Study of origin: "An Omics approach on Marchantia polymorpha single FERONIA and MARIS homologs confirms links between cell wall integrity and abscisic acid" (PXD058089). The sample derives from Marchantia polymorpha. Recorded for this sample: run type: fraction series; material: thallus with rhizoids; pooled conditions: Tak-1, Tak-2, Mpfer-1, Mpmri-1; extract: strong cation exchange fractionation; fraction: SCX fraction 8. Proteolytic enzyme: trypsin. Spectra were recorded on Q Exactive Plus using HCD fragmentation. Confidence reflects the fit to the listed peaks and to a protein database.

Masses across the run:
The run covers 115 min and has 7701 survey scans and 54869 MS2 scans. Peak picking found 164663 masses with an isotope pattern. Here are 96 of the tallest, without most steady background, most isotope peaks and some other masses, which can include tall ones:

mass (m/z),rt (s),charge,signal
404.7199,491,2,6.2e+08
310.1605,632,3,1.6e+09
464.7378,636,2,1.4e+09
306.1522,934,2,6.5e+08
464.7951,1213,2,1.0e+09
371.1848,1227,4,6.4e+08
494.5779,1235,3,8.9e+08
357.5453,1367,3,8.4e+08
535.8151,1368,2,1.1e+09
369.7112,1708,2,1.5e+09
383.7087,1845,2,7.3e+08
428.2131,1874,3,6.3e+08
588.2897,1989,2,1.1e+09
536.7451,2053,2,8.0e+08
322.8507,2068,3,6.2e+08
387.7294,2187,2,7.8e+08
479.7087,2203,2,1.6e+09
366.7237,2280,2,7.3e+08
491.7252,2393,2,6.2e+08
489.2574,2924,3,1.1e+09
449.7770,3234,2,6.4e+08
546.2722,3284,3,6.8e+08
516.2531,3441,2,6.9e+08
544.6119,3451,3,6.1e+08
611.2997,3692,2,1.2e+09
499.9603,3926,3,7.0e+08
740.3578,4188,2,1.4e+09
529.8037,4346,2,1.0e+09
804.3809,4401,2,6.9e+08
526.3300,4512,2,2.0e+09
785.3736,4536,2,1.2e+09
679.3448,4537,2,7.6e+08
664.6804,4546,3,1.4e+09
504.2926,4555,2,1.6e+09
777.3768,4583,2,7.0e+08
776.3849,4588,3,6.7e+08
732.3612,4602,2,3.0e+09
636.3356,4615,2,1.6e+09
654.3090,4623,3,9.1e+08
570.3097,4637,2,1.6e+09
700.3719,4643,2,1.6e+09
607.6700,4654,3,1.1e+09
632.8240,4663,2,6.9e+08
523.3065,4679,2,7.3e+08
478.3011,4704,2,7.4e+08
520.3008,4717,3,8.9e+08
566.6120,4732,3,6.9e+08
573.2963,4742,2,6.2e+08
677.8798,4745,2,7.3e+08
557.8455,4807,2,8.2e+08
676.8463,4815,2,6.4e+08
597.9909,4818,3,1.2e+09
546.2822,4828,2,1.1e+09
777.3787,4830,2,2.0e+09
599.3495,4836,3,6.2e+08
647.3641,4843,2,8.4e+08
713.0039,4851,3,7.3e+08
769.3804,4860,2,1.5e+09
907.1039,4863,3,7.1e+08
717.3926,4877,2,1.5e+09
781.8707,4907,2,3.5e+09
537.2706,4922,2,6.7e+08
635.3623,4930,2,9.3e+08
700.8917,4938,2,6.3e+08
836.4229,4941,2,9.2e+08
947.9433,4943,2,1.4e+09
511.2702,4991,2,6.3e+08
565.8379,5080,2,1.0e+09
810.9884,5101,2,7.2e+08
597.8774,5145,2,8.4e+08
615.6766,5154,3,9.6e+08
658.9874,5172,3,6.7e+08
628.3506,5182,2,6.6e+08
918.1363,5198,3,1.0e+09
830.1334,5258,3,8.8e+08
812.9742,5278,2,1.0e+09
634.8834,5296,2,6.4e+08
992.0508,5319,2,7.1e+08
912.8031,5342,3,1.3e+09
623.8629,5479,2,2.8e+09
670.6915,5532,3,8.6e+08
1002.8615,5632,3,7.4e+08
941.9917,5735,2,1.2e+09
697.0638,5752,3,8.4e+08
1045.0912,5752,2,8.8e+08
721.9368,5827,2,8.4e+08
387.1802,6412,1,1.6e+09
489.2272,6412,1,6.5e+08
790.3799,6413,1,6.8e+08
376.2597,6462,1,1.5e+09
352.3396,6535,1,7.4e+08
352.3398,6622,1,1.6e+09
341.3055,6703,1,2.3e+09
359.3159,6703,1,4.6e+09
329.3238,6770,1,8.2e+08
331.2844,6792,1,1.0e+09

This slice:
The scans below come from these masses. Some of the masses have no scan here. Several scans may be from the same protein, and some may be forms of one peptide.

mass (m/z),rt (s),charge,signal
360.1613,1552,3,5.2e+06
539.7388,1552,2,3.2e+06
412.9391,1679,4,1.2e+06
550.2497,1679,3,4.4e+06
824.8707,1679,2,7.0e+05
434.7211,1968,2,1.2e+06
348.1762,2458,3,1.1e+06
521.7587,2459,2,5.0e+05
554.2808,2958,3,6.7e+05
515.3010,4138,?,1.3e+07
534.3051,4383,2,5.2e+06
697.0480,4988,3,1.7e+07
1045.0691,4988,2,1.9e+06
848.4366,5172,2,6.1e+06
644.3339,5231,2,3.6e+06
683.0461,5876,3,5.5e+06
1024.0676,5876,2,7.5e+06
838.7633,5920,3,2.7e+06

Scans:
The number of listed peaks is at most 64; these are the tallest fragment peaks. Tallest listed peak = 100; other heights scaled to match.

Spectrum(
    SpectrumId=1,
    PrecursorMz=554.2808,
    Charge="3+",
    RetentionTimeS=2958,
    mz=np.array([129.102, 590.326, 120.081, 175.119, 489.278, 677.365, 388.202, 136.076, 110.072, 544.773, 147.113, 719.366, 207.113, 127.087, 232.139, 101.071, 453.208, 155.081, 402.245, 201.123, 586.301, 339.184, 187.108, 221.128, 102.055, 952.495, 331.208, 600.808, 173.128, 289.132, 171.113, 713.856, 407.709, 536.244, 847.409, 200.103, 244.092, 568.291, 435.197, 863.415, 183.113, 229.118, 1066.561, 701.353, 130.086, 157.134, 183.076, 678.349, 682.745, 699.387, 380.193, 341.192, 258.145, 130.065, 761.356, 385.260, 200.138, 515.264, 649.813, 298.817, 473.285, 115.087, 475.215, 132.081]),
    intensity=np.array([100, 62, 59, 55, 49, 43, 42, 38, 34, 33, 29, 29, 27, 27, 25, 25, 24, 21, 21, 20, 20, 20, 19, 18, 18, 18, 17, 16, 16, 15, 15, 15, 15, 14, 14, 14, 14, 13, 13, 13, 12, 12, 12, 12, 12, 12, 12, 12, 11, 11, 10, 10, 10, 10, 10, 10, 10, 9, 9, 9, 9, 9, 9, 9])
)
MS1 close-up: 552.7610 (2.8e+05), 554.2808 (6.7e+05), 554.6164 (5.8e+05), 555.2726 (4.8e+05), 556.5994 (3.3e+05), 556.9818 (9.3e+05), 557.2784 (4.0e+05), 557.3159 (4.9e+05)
Top hit: C(cam)KVPTIDQETSAVGR (99%)
Source protein: MOSC domain-containing protein (AXG93_4666s1320, A0A176W3I8)
Labelled peaks: 101.071 (Q immonium), 102.055 (E immonium), 175.119 (y1+), 232.139 (y2+), 258.145 (int. SAV), 289.132 (b2+), 331.208 (y3+), 341.192 (b6-H2O++), 388.202 (b3+), 402.245 (y4+), 407.709 (b7++), 489.278 (y5+), 568.291 (b5-H2O+), 586.301 (b5+), 590.326 (y6+), 678.349 (y13-NH3++), 699.387 (b6+), 701.353 (y7-H2O+), 719.366 (y7+)

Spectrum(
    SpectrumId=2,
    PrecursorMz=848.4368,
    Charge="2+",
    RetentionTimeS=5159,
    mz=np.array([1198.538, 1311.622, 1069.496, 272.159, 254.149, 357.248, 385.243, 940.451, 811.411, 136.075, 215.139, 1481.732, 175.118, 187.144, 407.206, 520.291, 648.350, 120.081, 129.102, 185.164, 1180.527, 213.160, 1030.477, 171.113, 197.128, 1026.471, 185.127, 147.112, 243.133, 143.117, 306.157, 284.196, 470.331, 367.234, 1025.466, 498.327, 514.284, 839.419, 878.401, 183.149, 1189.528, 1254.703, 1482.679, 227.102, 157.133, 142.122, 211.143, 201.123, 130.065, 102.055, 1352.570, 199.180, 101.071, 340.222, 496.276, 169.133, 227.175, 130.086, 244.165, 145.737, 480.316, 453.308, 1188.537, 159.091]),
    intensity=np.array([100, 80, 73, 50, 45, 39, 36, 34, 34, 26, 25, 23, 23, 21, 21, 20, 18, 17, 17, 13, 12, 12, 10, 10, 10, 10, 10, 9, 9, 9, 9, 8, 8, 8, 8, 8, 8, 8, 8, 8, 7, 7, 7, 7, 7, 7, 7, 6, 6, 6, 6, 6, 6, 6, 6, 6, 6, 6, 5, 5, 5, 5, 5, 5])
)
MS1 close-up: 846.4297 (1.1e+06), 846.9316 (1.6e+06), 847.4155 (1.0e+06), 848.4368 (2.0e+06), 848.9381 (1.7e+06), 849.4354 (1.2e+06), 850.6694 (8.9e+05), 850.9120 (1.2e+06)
Top hit: LTGLLEEEYQLTMR (99%)
Source protein: GS catalytic domain-containing protein (Mp_5g24520, A0AAF6BLV0)
Labelled peaks: 101.071 (Q immonium), 102.055 (E immonium), 136.075 (Y immonium), 143.117 (int. GL-CO), 171.113 (int. GL), 175.118 (y1+), 187.144 (a2+), 197.128 (b2-H2O+), 199.180 (int. LL-CO), 215.139 (b2+), 227.175 (int. LL), 243.133 (int. LE), 244.165 (a3+), 254.149 (b3-H2O+), 272.159 (b3+), 284.196 (int. GLL), 306.157 (y2+), 357.248 (a4+), 367.234 (b4-H2O+), 385.243 (b4+), 407.206 (y3+), 470.331 (a5+), 480.316 (b5-H2O+), 498.327 (b5+), 520.291 (y4+), 648.350 (y5+), 811.411 (y6+), 839.419 (precursor-H2O++), 940.451 (y7+), 1069.496 (y8+), 1180.527 (y9-H2O+), 1198.538 (y9+), 1311.622 (y10+), 1481.732 (y12+)

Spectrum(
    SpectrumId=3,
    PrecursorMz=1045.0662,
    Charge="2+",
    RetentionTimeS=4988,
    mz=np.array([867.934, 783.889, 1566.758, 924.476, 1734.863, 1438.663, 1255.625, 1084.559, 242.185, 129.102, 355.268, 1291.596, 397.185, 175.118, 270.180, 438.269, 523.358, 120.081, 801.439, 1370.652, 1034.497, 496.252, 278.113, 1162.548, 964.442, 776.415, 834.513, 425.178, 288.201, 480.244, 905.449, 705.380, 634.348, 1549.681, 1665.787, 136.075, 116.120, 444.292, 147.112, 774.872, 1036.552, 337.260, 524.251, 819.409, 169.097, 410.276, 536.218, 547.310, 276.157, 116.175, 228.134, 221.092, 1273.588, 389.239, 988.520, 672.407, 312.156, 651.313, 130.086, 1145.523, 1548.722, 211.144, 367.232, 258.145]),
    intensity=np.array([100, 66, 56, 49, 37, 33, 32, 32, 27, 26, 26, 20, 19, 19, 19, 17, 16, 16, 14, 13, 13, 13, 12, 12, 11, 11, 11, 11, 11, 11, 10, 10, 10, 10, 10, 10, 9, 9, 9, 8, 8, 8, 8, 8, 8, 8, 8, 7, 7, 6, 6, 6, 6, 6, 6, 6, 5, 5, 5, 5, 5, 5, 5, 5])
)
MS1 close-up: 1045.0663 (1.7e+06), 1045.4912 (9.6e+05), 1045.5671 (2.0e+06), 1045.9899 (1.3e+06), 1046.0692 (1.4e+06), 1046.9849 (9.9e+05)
Top hit: LKLPAPVDGNPADEVEGVIR (99%)
Source protein: GS catalytic domain-containing protein (Mp_5g24520, A0AAF6BLV0)
Labelled peaks: 169.097 (int. PA), 175.118 (y1+), 211.144 (int. LP), 242.185 (b2+), 270.180 (int. GVI), 288.201 (y2+), 312.156 (int. PVD), 337.260 (b3-H2O+), 355.268 (b3+), 410.276 (int. KLPA), 444.292 (y4+), 480.244 (int. PAPVD), 523.358 (b5+), 672.407 (y6+), 783.889 (y15++), 801.439 (y7+), 819.409 (y16++), 834.513 (b8+), 867.934 (y17++), 924.476 (y18++), 988.520 (y19++), 1036.552 (precursor-NH3++), 1084.559 (y10+), 1255.625 (y12+), 1370.652 (y13+), 1566.758 (y15+), 1734.863 (y17+)
Probable second peptide in the scan: GYGFVQFEQEEAASSAIEK [z=2] - 147.112 (y1+), 221.092 (b2+), 276.157 (y2+), 278.113 (b3+), 389.239 (y3+), 425.178 (b4+), 524.251 (b5+), 547.310 (y5+), 705.380 (y7+), 776.415 (y8+), 905.449 (y9+), 1034.497 (y10+), 1162.548 (y11+), 1291.596 (y12+), 1438.663 (y13+), 1665.787 (y15+)

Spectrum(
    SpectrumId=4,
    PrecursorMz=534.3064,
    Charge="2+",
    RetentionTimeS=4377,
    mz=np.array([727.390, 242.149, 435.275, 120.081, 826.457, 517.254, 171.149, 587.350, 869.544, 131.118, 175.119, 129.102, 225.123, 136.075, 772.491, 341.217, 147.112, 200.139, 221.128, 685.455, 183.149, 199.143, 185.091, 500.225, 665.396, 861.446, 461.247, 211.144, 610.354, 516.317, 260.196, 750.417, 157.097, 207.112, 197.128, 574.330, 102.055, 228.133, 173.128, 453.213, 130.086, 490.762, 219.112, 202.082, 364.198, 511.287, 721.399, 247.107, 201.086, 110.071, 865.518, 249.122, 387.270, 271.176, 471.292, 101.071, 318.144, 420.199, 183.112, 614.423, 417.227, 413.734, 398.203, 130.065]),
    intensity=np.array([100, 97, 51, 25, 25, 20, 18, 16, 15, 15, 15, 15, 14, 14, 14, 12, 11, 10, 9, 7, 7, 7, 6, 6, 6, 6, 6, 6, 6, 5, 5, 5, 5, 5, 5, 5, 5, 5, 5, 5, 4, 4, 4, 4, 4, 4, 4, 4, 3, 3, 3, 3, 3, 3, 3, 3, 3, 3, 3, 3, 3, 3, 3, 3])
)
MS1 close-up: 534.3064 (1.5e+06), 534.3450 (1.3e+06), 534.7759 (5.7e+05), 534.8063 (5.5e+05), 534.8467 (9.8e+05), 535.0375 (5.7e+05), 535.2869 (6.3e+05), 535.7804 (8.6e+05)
Top hit: LQVPIPMNR (70%)
Source protein: MOSC domain-containing protein (AXG93_4666s1320, A0A176W3I8), if the peptide is right
Labelled peaks: 101.071 (Q immonium), 175.119 (y1+), 183.149 (int. PI-CO), 197.128 (int. VP), 200.139 (int. QV-CO), 211.144 (int. PI), 225.123 (b2-NH3+), 228.133 (int. QV), 242.149 (b2+), 341.217 (b3+), 364.198 (y6++), 413.734 (y7++), 420.199 (y3+), 500.225 (y4-NH3+), 517.254 (y4+), 727.390 (y6+), 826.457 (y7+)

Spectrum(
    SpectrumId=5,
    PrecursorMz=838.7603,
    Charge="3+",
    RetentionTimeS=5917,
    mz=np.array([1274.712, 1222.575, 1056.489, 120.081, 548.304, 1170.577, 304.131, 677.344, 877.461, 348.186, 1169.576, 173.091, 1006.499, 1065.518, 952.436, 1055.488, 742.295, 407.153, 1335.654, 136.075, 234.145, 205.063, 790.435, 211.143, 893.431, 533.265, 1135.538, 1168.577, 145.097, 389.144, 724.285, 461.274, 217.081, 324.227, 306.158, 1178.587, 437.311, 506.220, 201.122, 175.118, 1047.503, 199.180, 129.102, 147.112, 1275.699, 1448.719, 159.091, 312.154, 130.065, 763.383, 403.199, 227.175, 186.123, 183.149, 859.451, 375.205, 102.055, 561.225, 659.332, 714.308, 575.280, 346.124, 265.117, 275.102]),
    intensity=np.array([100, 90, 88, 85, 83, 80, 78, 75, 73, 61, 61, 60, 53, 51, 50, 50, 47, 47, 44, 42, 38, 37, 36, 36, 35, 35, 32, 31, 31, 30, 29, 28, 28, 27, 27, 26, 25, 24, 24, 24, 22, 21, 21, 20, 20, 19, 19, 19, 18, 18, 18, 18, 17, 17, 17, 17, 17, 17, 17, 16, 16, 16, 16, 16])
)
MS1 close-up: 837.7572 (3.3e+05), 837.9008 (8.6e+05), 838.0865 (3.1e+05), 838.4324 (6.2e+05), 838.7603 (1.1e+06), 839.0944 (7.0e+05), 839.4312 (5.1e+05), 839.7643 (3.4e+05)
Top hit: TAFSDGYPILIISEESLESLNSK isolated at M+1 (99%)
Source protein: MOSC domain-containing protein (AXG93_4666s1320, A0A176W3I8)
Labelled peaks: 102.055 (E immonium), 120.081 (F immonium), 129.102 (y1-H2O+), 136.075 (Y immonium), 145.097 (a2+), 147.112 (y1+), 173.091 (b2+), 183.149 (int. PI-CO), 199.180 (int. IL-CO), 201.122 (int. IS), 211.143 (int. PI), 217.081 (int. SE), 227.175 (int. IL), 234.145 (y2+), 324.227 (int. PIL), 346.124 (int. SEE), 348.186 (y3+), 407.153 (int. FSDG), 437.311 (int. PILI), 461.274 (y4+), 548.304 (y5+), 561.225 (b6-H2O+), 659.332 (y6-H2O+), 677.344 (y6+), 714.308 (a7+), 724.285 (b7-H2O+), 742.295 (b7+), 790.435 (y7+), 859.451 (y8-H2O+), 877.461 (y8+), 952.436 (b9+), 1006.499 (y9+), 1047.503 (b10-H2O+), 1065.518 (b10+), 1135.538 (y10+), 1178.587 (b11+), 1222.575 (y11+), 1335.654 (y12+), 1448.719 (y13+)

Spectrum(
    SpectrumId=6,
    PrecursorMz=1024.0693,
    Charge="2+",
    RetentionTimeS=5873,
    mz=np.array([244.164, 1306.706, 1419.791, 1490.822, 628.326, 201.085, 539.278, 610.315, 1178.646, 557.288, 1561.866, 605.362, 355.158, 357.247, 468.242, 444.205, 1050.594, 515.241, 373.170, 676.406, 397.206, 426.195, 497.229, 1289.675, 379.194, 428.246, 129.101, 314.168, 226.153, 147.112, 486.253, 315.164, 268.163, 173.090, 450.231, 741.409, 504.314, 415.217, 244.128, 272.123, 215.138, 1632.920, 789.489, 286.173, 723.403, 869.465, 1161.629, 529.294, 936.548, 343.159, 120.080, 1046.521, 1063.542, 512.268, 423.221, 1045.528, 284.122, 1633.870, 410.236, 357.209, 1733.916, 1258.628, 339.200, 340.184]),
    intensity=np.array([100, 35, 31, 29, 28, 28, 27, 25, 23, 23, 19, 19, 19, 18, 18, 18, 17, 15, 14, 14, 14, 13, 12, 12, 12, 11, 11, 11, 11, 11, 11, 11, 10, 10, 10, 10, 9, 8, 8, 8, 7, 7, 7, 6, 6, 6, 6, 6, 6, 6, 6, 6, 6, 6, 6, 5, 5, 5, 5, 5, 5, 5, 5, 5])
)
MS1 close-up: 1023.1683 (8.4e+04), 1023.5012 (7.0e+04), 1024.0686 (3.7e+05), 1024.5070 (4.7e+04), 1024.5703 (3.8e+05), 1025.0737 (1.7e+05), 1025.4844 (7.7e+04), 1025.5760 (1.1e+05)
Top hit: EAITAAALQQNFLATFIPK (99%)
Source protein: GS catalytic domain-containing protein (Mp_5g24520, A0AAF6BLV0)
Labelled peaks: 120.080 (F immonium), 129.101 (y1-H2O+), 147.112 (y1+), 173.090 (a2+), 201.085 (b2+), 215.138 (int. IT), 226.153 (y2-H2O+), 244.128 (int. TAA), 244.164 (y2+), 286.173 (a3+), 314.168 (b3+), 315.164 (int. TAAA), 357.209 (int. AITA), 357.247 (y3+), 397.206 (b4-H2O+), 415.217 (b4+), 468.242 (b5-H2O+), 486.253 (b5+), 504.314 (y4+), 529.294 (a6+), 539.278 (b6-H2O+), 557.288 (b6+), 605.362 (y5+), 610.315 (b7-H2O+), 628.326 (b7+), 676.406 (y6+), 723.403 (b8-H2O+), 741.409 (b8+), 789.489 (y7+), 869.465 (b9+), 936.548 (y8+), 1050.594 (y9+), 1161.629 (y10-NH3+), 1178.646 (y10+), 1258.628 (b12+), 1289.675 (y11-NH3+), 1306.706 (y11+), 1419.791 (y12+), 1490.822 (y13+), 1561.866 (y14+)

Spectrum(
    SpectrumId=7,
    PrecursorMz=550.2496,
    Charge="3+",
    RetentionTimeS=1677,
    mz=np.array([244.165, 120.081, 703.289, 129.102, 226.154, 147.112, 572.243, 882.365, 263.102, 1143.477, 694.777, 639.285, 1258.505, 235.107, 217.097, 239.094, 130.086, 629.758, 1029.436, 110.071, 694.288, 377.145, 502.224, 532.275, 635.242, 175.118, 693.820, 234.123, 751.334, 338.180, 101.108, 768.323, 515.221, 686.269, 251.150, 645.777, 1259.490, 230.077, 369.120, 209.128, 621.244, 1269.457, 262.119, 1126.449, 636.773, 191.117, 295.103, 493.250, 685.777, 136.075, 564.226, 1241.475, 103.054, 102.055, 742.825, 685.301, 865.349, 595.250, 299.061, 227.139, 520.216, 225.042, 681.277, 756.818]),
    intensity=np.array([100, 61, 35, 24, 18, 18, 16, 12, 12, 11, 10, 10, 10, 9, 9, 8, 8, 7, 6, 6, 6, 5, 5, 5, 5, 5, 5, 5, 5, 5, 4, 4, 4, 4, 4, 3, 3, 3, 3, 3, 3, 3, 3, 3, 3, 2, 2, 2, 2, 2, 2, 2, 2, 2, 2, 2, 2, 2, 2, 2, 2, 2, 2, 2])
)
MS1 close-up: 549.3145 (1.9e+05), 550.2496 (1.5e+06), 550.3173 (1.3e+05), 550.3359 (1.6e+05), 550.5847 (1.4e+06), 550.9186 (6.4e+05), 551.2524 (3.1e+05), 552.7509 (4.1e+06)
Top hit: FDNFNEHRETDPK (99%)
Source protein: MOSC domain-containing protein (AXG93_4666s1320, A0A176W3I8)
Labelled peaks: 101.108 (K immonium), 102.055 (E immonium), 110.071 (H immonium), 120.081 (F immonium), 129.102 (y1-H2O+), 130.086 (y1-NH3+), 147.112 (y1+), 226.154 (y2-H2O+), 227.139 (y2-NH3+), 230.077 (int. DN), 234.123 (int. NF-CO), 235.107 (a2+), 244.165 (y2+), 262.119 (int. NF), 263.102 (b2+), 377.145 (b3+), 502.224 (int. RETD), 595.250 (b9++), 636.773 (b10-H2O++), 645.777 (b10++), 685.301 (y11-NH3++), 693.820 (y11++), 694.288 (b11-H2O++), 694.777 (b11-NH3++), 703.289 (b11++), 751.334 (y12++)

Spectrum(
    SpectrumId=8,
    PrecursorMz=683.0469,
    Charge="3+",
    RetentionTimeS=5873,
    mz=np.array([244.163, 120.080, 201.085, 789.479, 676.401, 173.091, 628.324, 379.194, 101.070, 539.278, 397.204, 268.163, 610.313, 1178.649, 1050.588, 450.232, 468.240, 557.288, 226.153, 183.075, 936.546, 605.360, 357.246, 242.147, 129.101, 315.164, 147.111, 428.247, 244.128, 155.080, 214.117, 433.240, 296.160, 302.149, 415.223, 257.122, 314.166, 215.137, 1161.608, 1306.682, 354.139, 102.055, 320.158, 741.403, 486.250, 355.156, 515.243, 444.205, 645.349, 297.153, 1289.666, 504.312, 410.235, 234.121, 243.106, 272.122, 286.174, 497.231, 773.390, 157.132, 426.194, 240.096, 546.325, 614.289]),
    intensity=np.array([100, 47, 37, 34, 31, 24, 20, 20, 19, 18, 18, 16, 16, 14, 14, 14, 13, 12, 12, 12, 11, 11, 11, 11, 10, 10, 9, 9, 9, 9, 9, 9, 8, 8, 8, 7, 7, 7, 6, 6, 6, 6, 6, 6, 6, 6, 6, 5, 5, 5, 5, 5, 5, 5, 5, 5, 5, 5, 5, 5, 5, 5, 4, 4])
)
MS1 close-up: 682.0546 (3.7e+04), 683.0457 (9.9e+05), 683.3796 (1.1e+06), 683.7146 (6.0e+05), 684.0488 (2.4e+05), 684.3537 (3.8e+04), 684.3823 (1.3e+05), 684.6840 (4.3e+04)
Same neutral mass as scan 6, in a different charge state and at about the same time. Shared peaks include scan 6's y3+, y4+, y5+, y6+, y7+, y8+, y9+ and y10+.
Top hit: EAITAAALQQNFLATFIPK (99%)
Source protein: GS catalytic domain-containing protein (Mp_5g24520, A0AAF6BLV0)
Labelled peaks: 101.070 (Q immonium), 102.055 (a1+), 120.080 (F immonium), 129.101 (y1-H2O+), 147.111 (y1+), 173.091 (a2+), 183.075 (b2-H2O+), 201.085 (b2+), 214.117 (int. AAA), 215.137 (int. IT), 226.153 (y2-H2O+), 242.147 (int. LQ), 243.106 (int. QN), 244.128 (int. TAA), 244.163 (y2+), 257.122 (int. QQ), 286.174 (a3+), 296.160 (b3-H2O+), 302.149 (int. ATF-H2O), 314.166 (b3+), 315.164 (int. TAAA), 320.158 (int. ATF), 357.246 (y3+), 397.204 (b4-H2O+), 433.240 (int. FLAT), 468.240 (b5-H2O+), 486.250 (b5+), 504.312 (y4+), 539.278 (b6-H2O+), 557.288 (b6+), 605.360 (y5+), 610.313 (b7-H2O+), 628.324 (b7+), 676.401 (y6+), 741.403 (b8+), 789.479 (y7+), 936.546 (y8+), 1050.588 (y9+), 1178.649 (y10+), 1289.666 (y11-NH3+)

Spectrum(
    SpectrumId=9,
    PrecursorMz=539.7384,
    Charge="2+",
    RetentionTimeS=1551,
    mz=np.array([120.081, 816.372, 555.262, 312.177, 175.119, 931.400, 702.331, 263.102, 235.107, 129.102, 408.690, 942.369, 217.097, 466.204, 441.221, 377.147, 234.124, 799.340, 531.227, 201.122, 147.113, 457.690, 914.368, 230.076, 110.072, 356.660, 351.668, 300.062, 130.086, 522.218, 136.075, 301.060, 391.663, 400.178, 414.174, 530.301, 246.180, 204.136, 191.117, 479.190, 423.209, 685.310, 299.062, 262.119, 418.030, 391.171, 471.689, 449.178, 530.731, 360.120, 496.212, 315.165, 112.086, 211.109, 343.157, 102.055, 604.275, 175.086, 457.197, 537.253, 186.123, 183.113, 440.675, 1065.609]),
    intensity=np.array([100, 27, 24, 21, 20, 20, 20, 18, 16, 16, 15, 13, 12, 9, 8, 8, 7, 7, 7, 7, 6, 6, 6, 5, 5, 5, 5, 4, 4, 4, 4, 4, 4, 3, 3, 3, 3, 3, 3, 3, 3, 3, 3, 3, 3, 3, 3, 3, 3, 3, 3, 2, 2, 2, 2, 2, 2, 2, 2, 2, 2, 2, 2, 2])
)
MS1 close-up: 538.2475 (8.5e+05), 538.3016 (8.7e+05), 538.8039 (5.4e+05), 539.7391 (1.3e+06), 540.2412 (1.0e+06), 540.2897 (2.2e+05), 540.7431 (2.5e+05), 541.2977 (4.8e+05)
Compared with scan 7, this peptide measures about 570.26 Da lighter. Shared peaks include scan 7's b2+ and b3+. Moved by the same mass, divided by the ion's charge: that scan's y11++ to 408.690 (y6++ here), y12++ to 466.204 (y7++ here).
Top hit: FDNFNEHR (99%)
Source protein: MOSC domain-containing protein (AXG93_4666s1320, A0A176W3I8)
Labelled peaks: 102.055 (E immonium), 110.072 (H immonium), 112.086 (R-NH3 immonium), 120.081 (F immonium), 175.119 (y1+), 230.076 (int. DN), 234.124 (int. NF-CO), 235.107 (a2+), 262.119 (int. NF), 263.102 (b2+), 312.177 (y2+), 343.157 (y5-NH3++), 351.668 (y5++), 360.120 (b3-NH3+), 377.147 (b3+), 400.178 (y6-NH3++), 408.690 (y6++), 423.209 (y3-H2O+), 441.221 (y3+), 457.197 (y7-H2O++), 457.690 (y7-NH3++), 466.204 (y7++), 530.731 (precursor-H2O++), 531.227 (precursor-NH3++), 537.253 (y4-H2O+), 555.262 (y4+), 685.310 (y5-NH3+), 702.331 (y5+), 799.340 (y6-NH3+), 816.372 (y6+), 914.368 (y7-NH3+), 931.400 (y7+)

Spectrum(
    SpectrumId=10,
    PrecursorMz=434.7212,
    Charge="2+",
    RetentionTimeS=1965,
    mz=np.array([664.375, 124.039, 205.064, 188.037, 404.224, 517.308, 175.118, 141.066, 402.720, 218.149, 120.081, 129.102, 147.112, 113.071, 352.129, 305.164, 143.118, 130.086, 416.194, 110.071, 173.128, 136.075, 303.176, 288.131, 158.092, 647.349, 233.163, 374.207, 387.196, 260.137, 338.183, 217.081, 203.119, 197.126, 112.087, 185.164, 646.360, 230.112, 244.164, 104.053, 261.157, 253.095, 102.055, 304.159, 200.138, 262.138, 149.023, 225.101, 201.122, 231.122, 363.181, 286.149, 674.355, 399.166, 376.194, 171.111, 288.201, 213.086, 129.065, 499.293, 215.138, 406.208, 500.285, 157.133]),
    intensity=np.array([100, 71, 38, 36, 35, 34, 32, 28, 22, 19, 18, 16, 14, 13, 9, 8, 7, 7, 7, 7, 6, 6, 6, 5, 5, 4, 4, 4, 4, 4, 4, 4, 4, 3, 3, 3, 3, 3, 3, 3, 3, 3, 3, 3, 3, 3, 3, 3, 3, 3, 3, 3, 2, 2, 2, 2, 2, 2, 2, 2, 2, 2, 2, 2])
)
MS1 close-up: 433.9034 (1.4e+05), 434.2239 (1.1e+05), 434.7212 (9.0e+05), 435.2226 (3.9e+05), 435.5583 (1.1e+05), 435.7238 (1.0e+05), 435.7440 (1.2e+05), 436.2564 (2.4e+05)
Top hit: GM(ox)FLTQR (99%)
Source protein: MOSC domain-containing protein (AXG93_4666s1320, A0A176W3I8)
Labelled peaks: 104.053 (M immonium), 112.087 (R-NH3 immonium), 120.081 (F immonium), 141.066 (b2-CH4SO+), 158.092 (y1-NH3+), 175.118 (y1+), 197.126 (int. LT-H2O), 205.064 (b2+), 215.138 (int. LT), 230.112 (int. TQ), 233.163 (int. FL-CO), 261.157 (int. FL), 286.149 (y2-NH3+), 288.131 (b3-CH4SO+), 303.176 (y2+), 352.129 (b3+), 374.207 (y6-CH4SO++), 387.196 (y3-NH3+), 402.720 (precursor-CH4SO++), 404.224 (y3+), 406.208 (y6++), 499.293 (y4-H2O+), 500.285 (y4-NH3+), 517.308 (y4+), 646.360 (y5-H2O+), 647.349 (y5-NH3+), 664.375 (y5+)

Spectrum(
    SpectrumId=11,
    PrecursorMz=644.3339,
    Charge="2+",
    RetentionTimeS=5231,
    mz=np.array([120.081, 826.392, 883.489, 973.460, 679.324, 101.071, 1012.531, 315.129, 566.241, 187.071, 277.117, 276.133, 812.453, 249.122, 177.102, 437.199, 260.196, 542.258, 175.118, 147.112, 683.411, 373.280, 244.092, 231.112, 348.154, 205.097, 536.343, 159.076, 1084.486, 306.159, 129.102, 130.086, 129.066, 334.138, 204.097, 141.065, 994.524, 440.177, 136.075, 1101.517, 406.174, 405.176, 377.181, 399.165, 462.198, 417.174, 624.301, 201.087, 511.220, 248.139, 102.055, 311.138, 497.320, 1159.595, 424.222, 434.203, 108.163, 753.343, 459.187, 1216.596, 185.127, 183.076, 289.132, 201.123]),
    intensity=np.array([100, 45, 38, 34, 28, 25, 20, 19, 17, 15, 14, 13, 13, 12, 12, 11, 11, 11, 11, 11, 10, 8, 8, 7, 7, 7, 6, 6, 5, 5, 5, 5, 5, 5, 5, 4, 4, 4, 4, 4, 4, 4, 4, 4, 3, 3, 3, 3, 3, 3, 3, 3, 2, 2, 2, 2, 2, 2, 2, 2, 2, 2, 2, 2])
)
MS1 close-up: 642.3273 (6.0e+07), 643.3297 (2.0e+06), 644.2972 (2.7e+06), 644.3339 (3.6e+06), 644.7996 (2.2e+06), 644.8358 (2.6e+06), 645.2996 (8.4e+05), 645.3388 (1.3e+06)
Top hit: AGFEAEFYLLK (99%)
Source protein: GS catalytic domain-containing protein (Mp_5g24520, A0AAF6BLV0)
Labelled peaks: 101.071 (a2+), 102.055 (E immonium), 120.081 (F immonium), 129.066 (b2+), 129.102 (y1-H2O+), 130.086 (y1-NH3+), 136.075 (Y immonium), 147.112 (y1+), 177.102 (int. GF-CO), 183.076 (int. EA-H2O), 201.087 (int. EA), 205.097 (int. GF), 248.139 (a3+), 249.122 (int. FE-CO), 260.196 (y2+), 276.133 (b3+), 277.117 (int. FE), 311.138 (int. FY), 334.138 (int. GFE), 348.154 (int. FEA), 373.280 (y3+), 377.181 (a4+), 405.176 (b4+), 424.222 (int. FYL), 511.220 (int. AEFY), 536.343 (y4+), 683.411 (y5+), 812.453 (y6+), 883.489 (y7+), 994.524 (y8-H2O+), 1012.531 (y8+), 1159.595 (y9+)
Probable second peptide in the scan: ADQFFLEMMR [z=2] - 175.118 (y1+), 187.071 (b2+), 306.159 (y2+), 315.129 (b3+), 437.199 (y3+), 462.198 (b4+), 566.241 (y4+), 679.324 (y5+), 826.392 (y6+), 973.460 (y7+), 1101.517 (y8+)

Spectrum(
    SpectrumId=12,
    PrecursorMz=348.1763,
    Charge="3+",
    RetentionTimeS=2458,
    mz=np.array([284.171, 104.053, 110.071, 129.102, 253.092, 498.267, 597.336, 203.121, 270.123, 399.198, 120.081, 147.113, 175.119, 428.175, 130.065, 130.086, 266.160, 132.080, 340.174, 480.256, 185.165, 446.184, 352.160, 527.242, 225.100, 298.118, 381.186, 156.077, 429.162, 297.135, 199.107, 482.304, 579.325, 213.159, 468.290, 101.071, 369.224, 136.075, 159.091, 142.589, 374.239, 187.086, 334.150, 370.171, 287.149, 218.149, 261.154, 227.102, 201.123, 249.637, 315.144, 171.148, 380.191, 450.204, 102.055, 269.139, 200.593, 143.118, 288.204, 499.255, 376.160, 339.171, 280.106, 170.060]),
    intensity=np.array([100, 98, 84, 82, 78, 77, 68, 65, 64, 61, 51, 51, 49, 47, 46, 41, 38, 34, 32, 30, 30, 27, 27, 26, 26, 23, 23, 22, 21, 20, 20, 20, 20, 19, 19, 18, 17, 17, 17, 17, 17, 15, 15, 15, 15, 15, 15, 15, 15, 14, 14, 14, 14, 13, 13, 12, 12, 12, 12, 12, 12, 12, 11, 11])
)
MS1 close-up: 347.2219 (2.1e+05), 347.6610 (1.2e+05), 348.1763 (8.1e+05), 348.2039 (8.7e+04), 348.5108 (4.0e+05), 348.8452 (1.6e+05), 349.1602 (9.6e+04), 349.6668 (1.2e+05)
Top hit: QWMVVDHK (99%)
Source protein: MOSC domain-containing protein (AXG93_4666s1320, A0A176W3I8)
Labelled peaks: 101.071 (a1+), 104.053 (M immonium), 110.071 (H immonium), 129.102 (y1-H2O+), 130.086 (y1-NH3+), 142.589 (y2++), 147.113 (y1+), 159.091 (W immonium), 225.100 (int. DH-CO), 249.637 (y4++), 253.092 (int. DH), 266.160 (y2-H2O+), 284.171 (y2+), 287.149 (a2+), 297.135 (b2-H2O+), 298.118 (b2-NH3+), 315.144 (b2+), 352.160 (int. VDH), 381.186 (y3-H2O+), 399.198 (y3+), 428.175 (b3-H2O+), 429.162 (b3-NH3+), 446.184 (b3+), 480.256 (y4-H2O+), 498.267 (y4+), 527.242 (b4-H2O+), 579.325 (y5-H2O+), 597.336 (y5+)

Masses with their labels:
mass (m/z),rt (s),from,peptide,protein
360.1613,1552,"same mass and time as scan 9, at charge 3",FDNFNEHR,MOSC domain-containing protein (A0A176W3I8)
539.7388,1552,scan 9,FDNFNEHR,MOSC domain-containing protein (A0A176W3I8)
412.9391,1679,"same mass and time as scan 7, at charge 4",FDNFNEHRETDPK,MOSC domain-containing protein (A0A176W3I8)
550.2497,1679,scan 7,FDNFNEHRETDPK,MOSC domain-containing protein (A0A176W3I8)
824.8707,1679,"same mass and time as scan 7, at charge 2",FDNFNEHRETDPK,MOSC domain-containing protein (A0A176W3I8)
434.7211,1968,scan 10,GM(ox)FLTQR,MOSC domain-containing protein (A0A176W3I8)
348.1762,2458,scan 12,QWMVVDHK,MOSC domain-containing protein (A0A176W3I8)
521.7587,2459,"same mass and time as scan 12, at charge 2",QWMVVDHK,MOSC domain-containing protein (A0A176W3I8)
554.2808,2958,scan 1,C(cam)KVPTIDQETSAVGR,MOSC domain-containing protein (A0A176W3I8)
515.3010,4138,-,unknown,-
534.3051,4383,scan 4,LQVPIPMNR (uncertain),"MOSC domain-containing protein (A0A176W3I8), if the peptide is right"
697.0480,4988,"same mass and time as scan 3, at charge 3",LKLPAPVDGNPADEVEGVIR,GS catalytic domain-containing protein (A0AAF6BLV0)
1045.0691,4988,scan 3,LKLPAPVDGNPADEVEGVIR,GS catalytic domain-containing protein (A0AAF6BLV0)
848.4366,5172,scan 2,LTGLLEEEYQLTMR,GS catalytic domain-containing protein (A0AAF6BLV0)
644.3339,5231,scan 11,AGFEAEFYLLK,GS catalytic domain-containing protein (A0AAF6BLV0)
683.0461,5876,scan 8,EAITAAALQQNFLATFIPK,GS catalytic domain-containing protein (A0AAF6BLV0)
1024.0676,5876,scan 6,EAITAAALQQNFLATFIPK,GS catalytic domain-containing protein (A0AAF6BLV0)
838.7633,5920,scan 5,TAFSDGYPILIISEESLESLNSK isolated at M+1,MOSC domain-containing protein (A0A176W3I8)

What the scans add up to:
- Scans 1, 5, 7, 9, 10 and 12: 6 peptides of MOSC domain-containing protein (AXG93_4666s1320, A0A176W3I8). These scans cover residues 35-49, 138-150, 157-179 and 225-239 of its 305 residues. Scan 4 may belong here too.
- Scans 2, 3, 6, 8 and 11: 4 peptides of GS catalytic domain-containing protein (Mp_5g24520, A0AAF6BLV0). These scans cover residues 535-559, 635-653 and 790-809 of its 863 residues.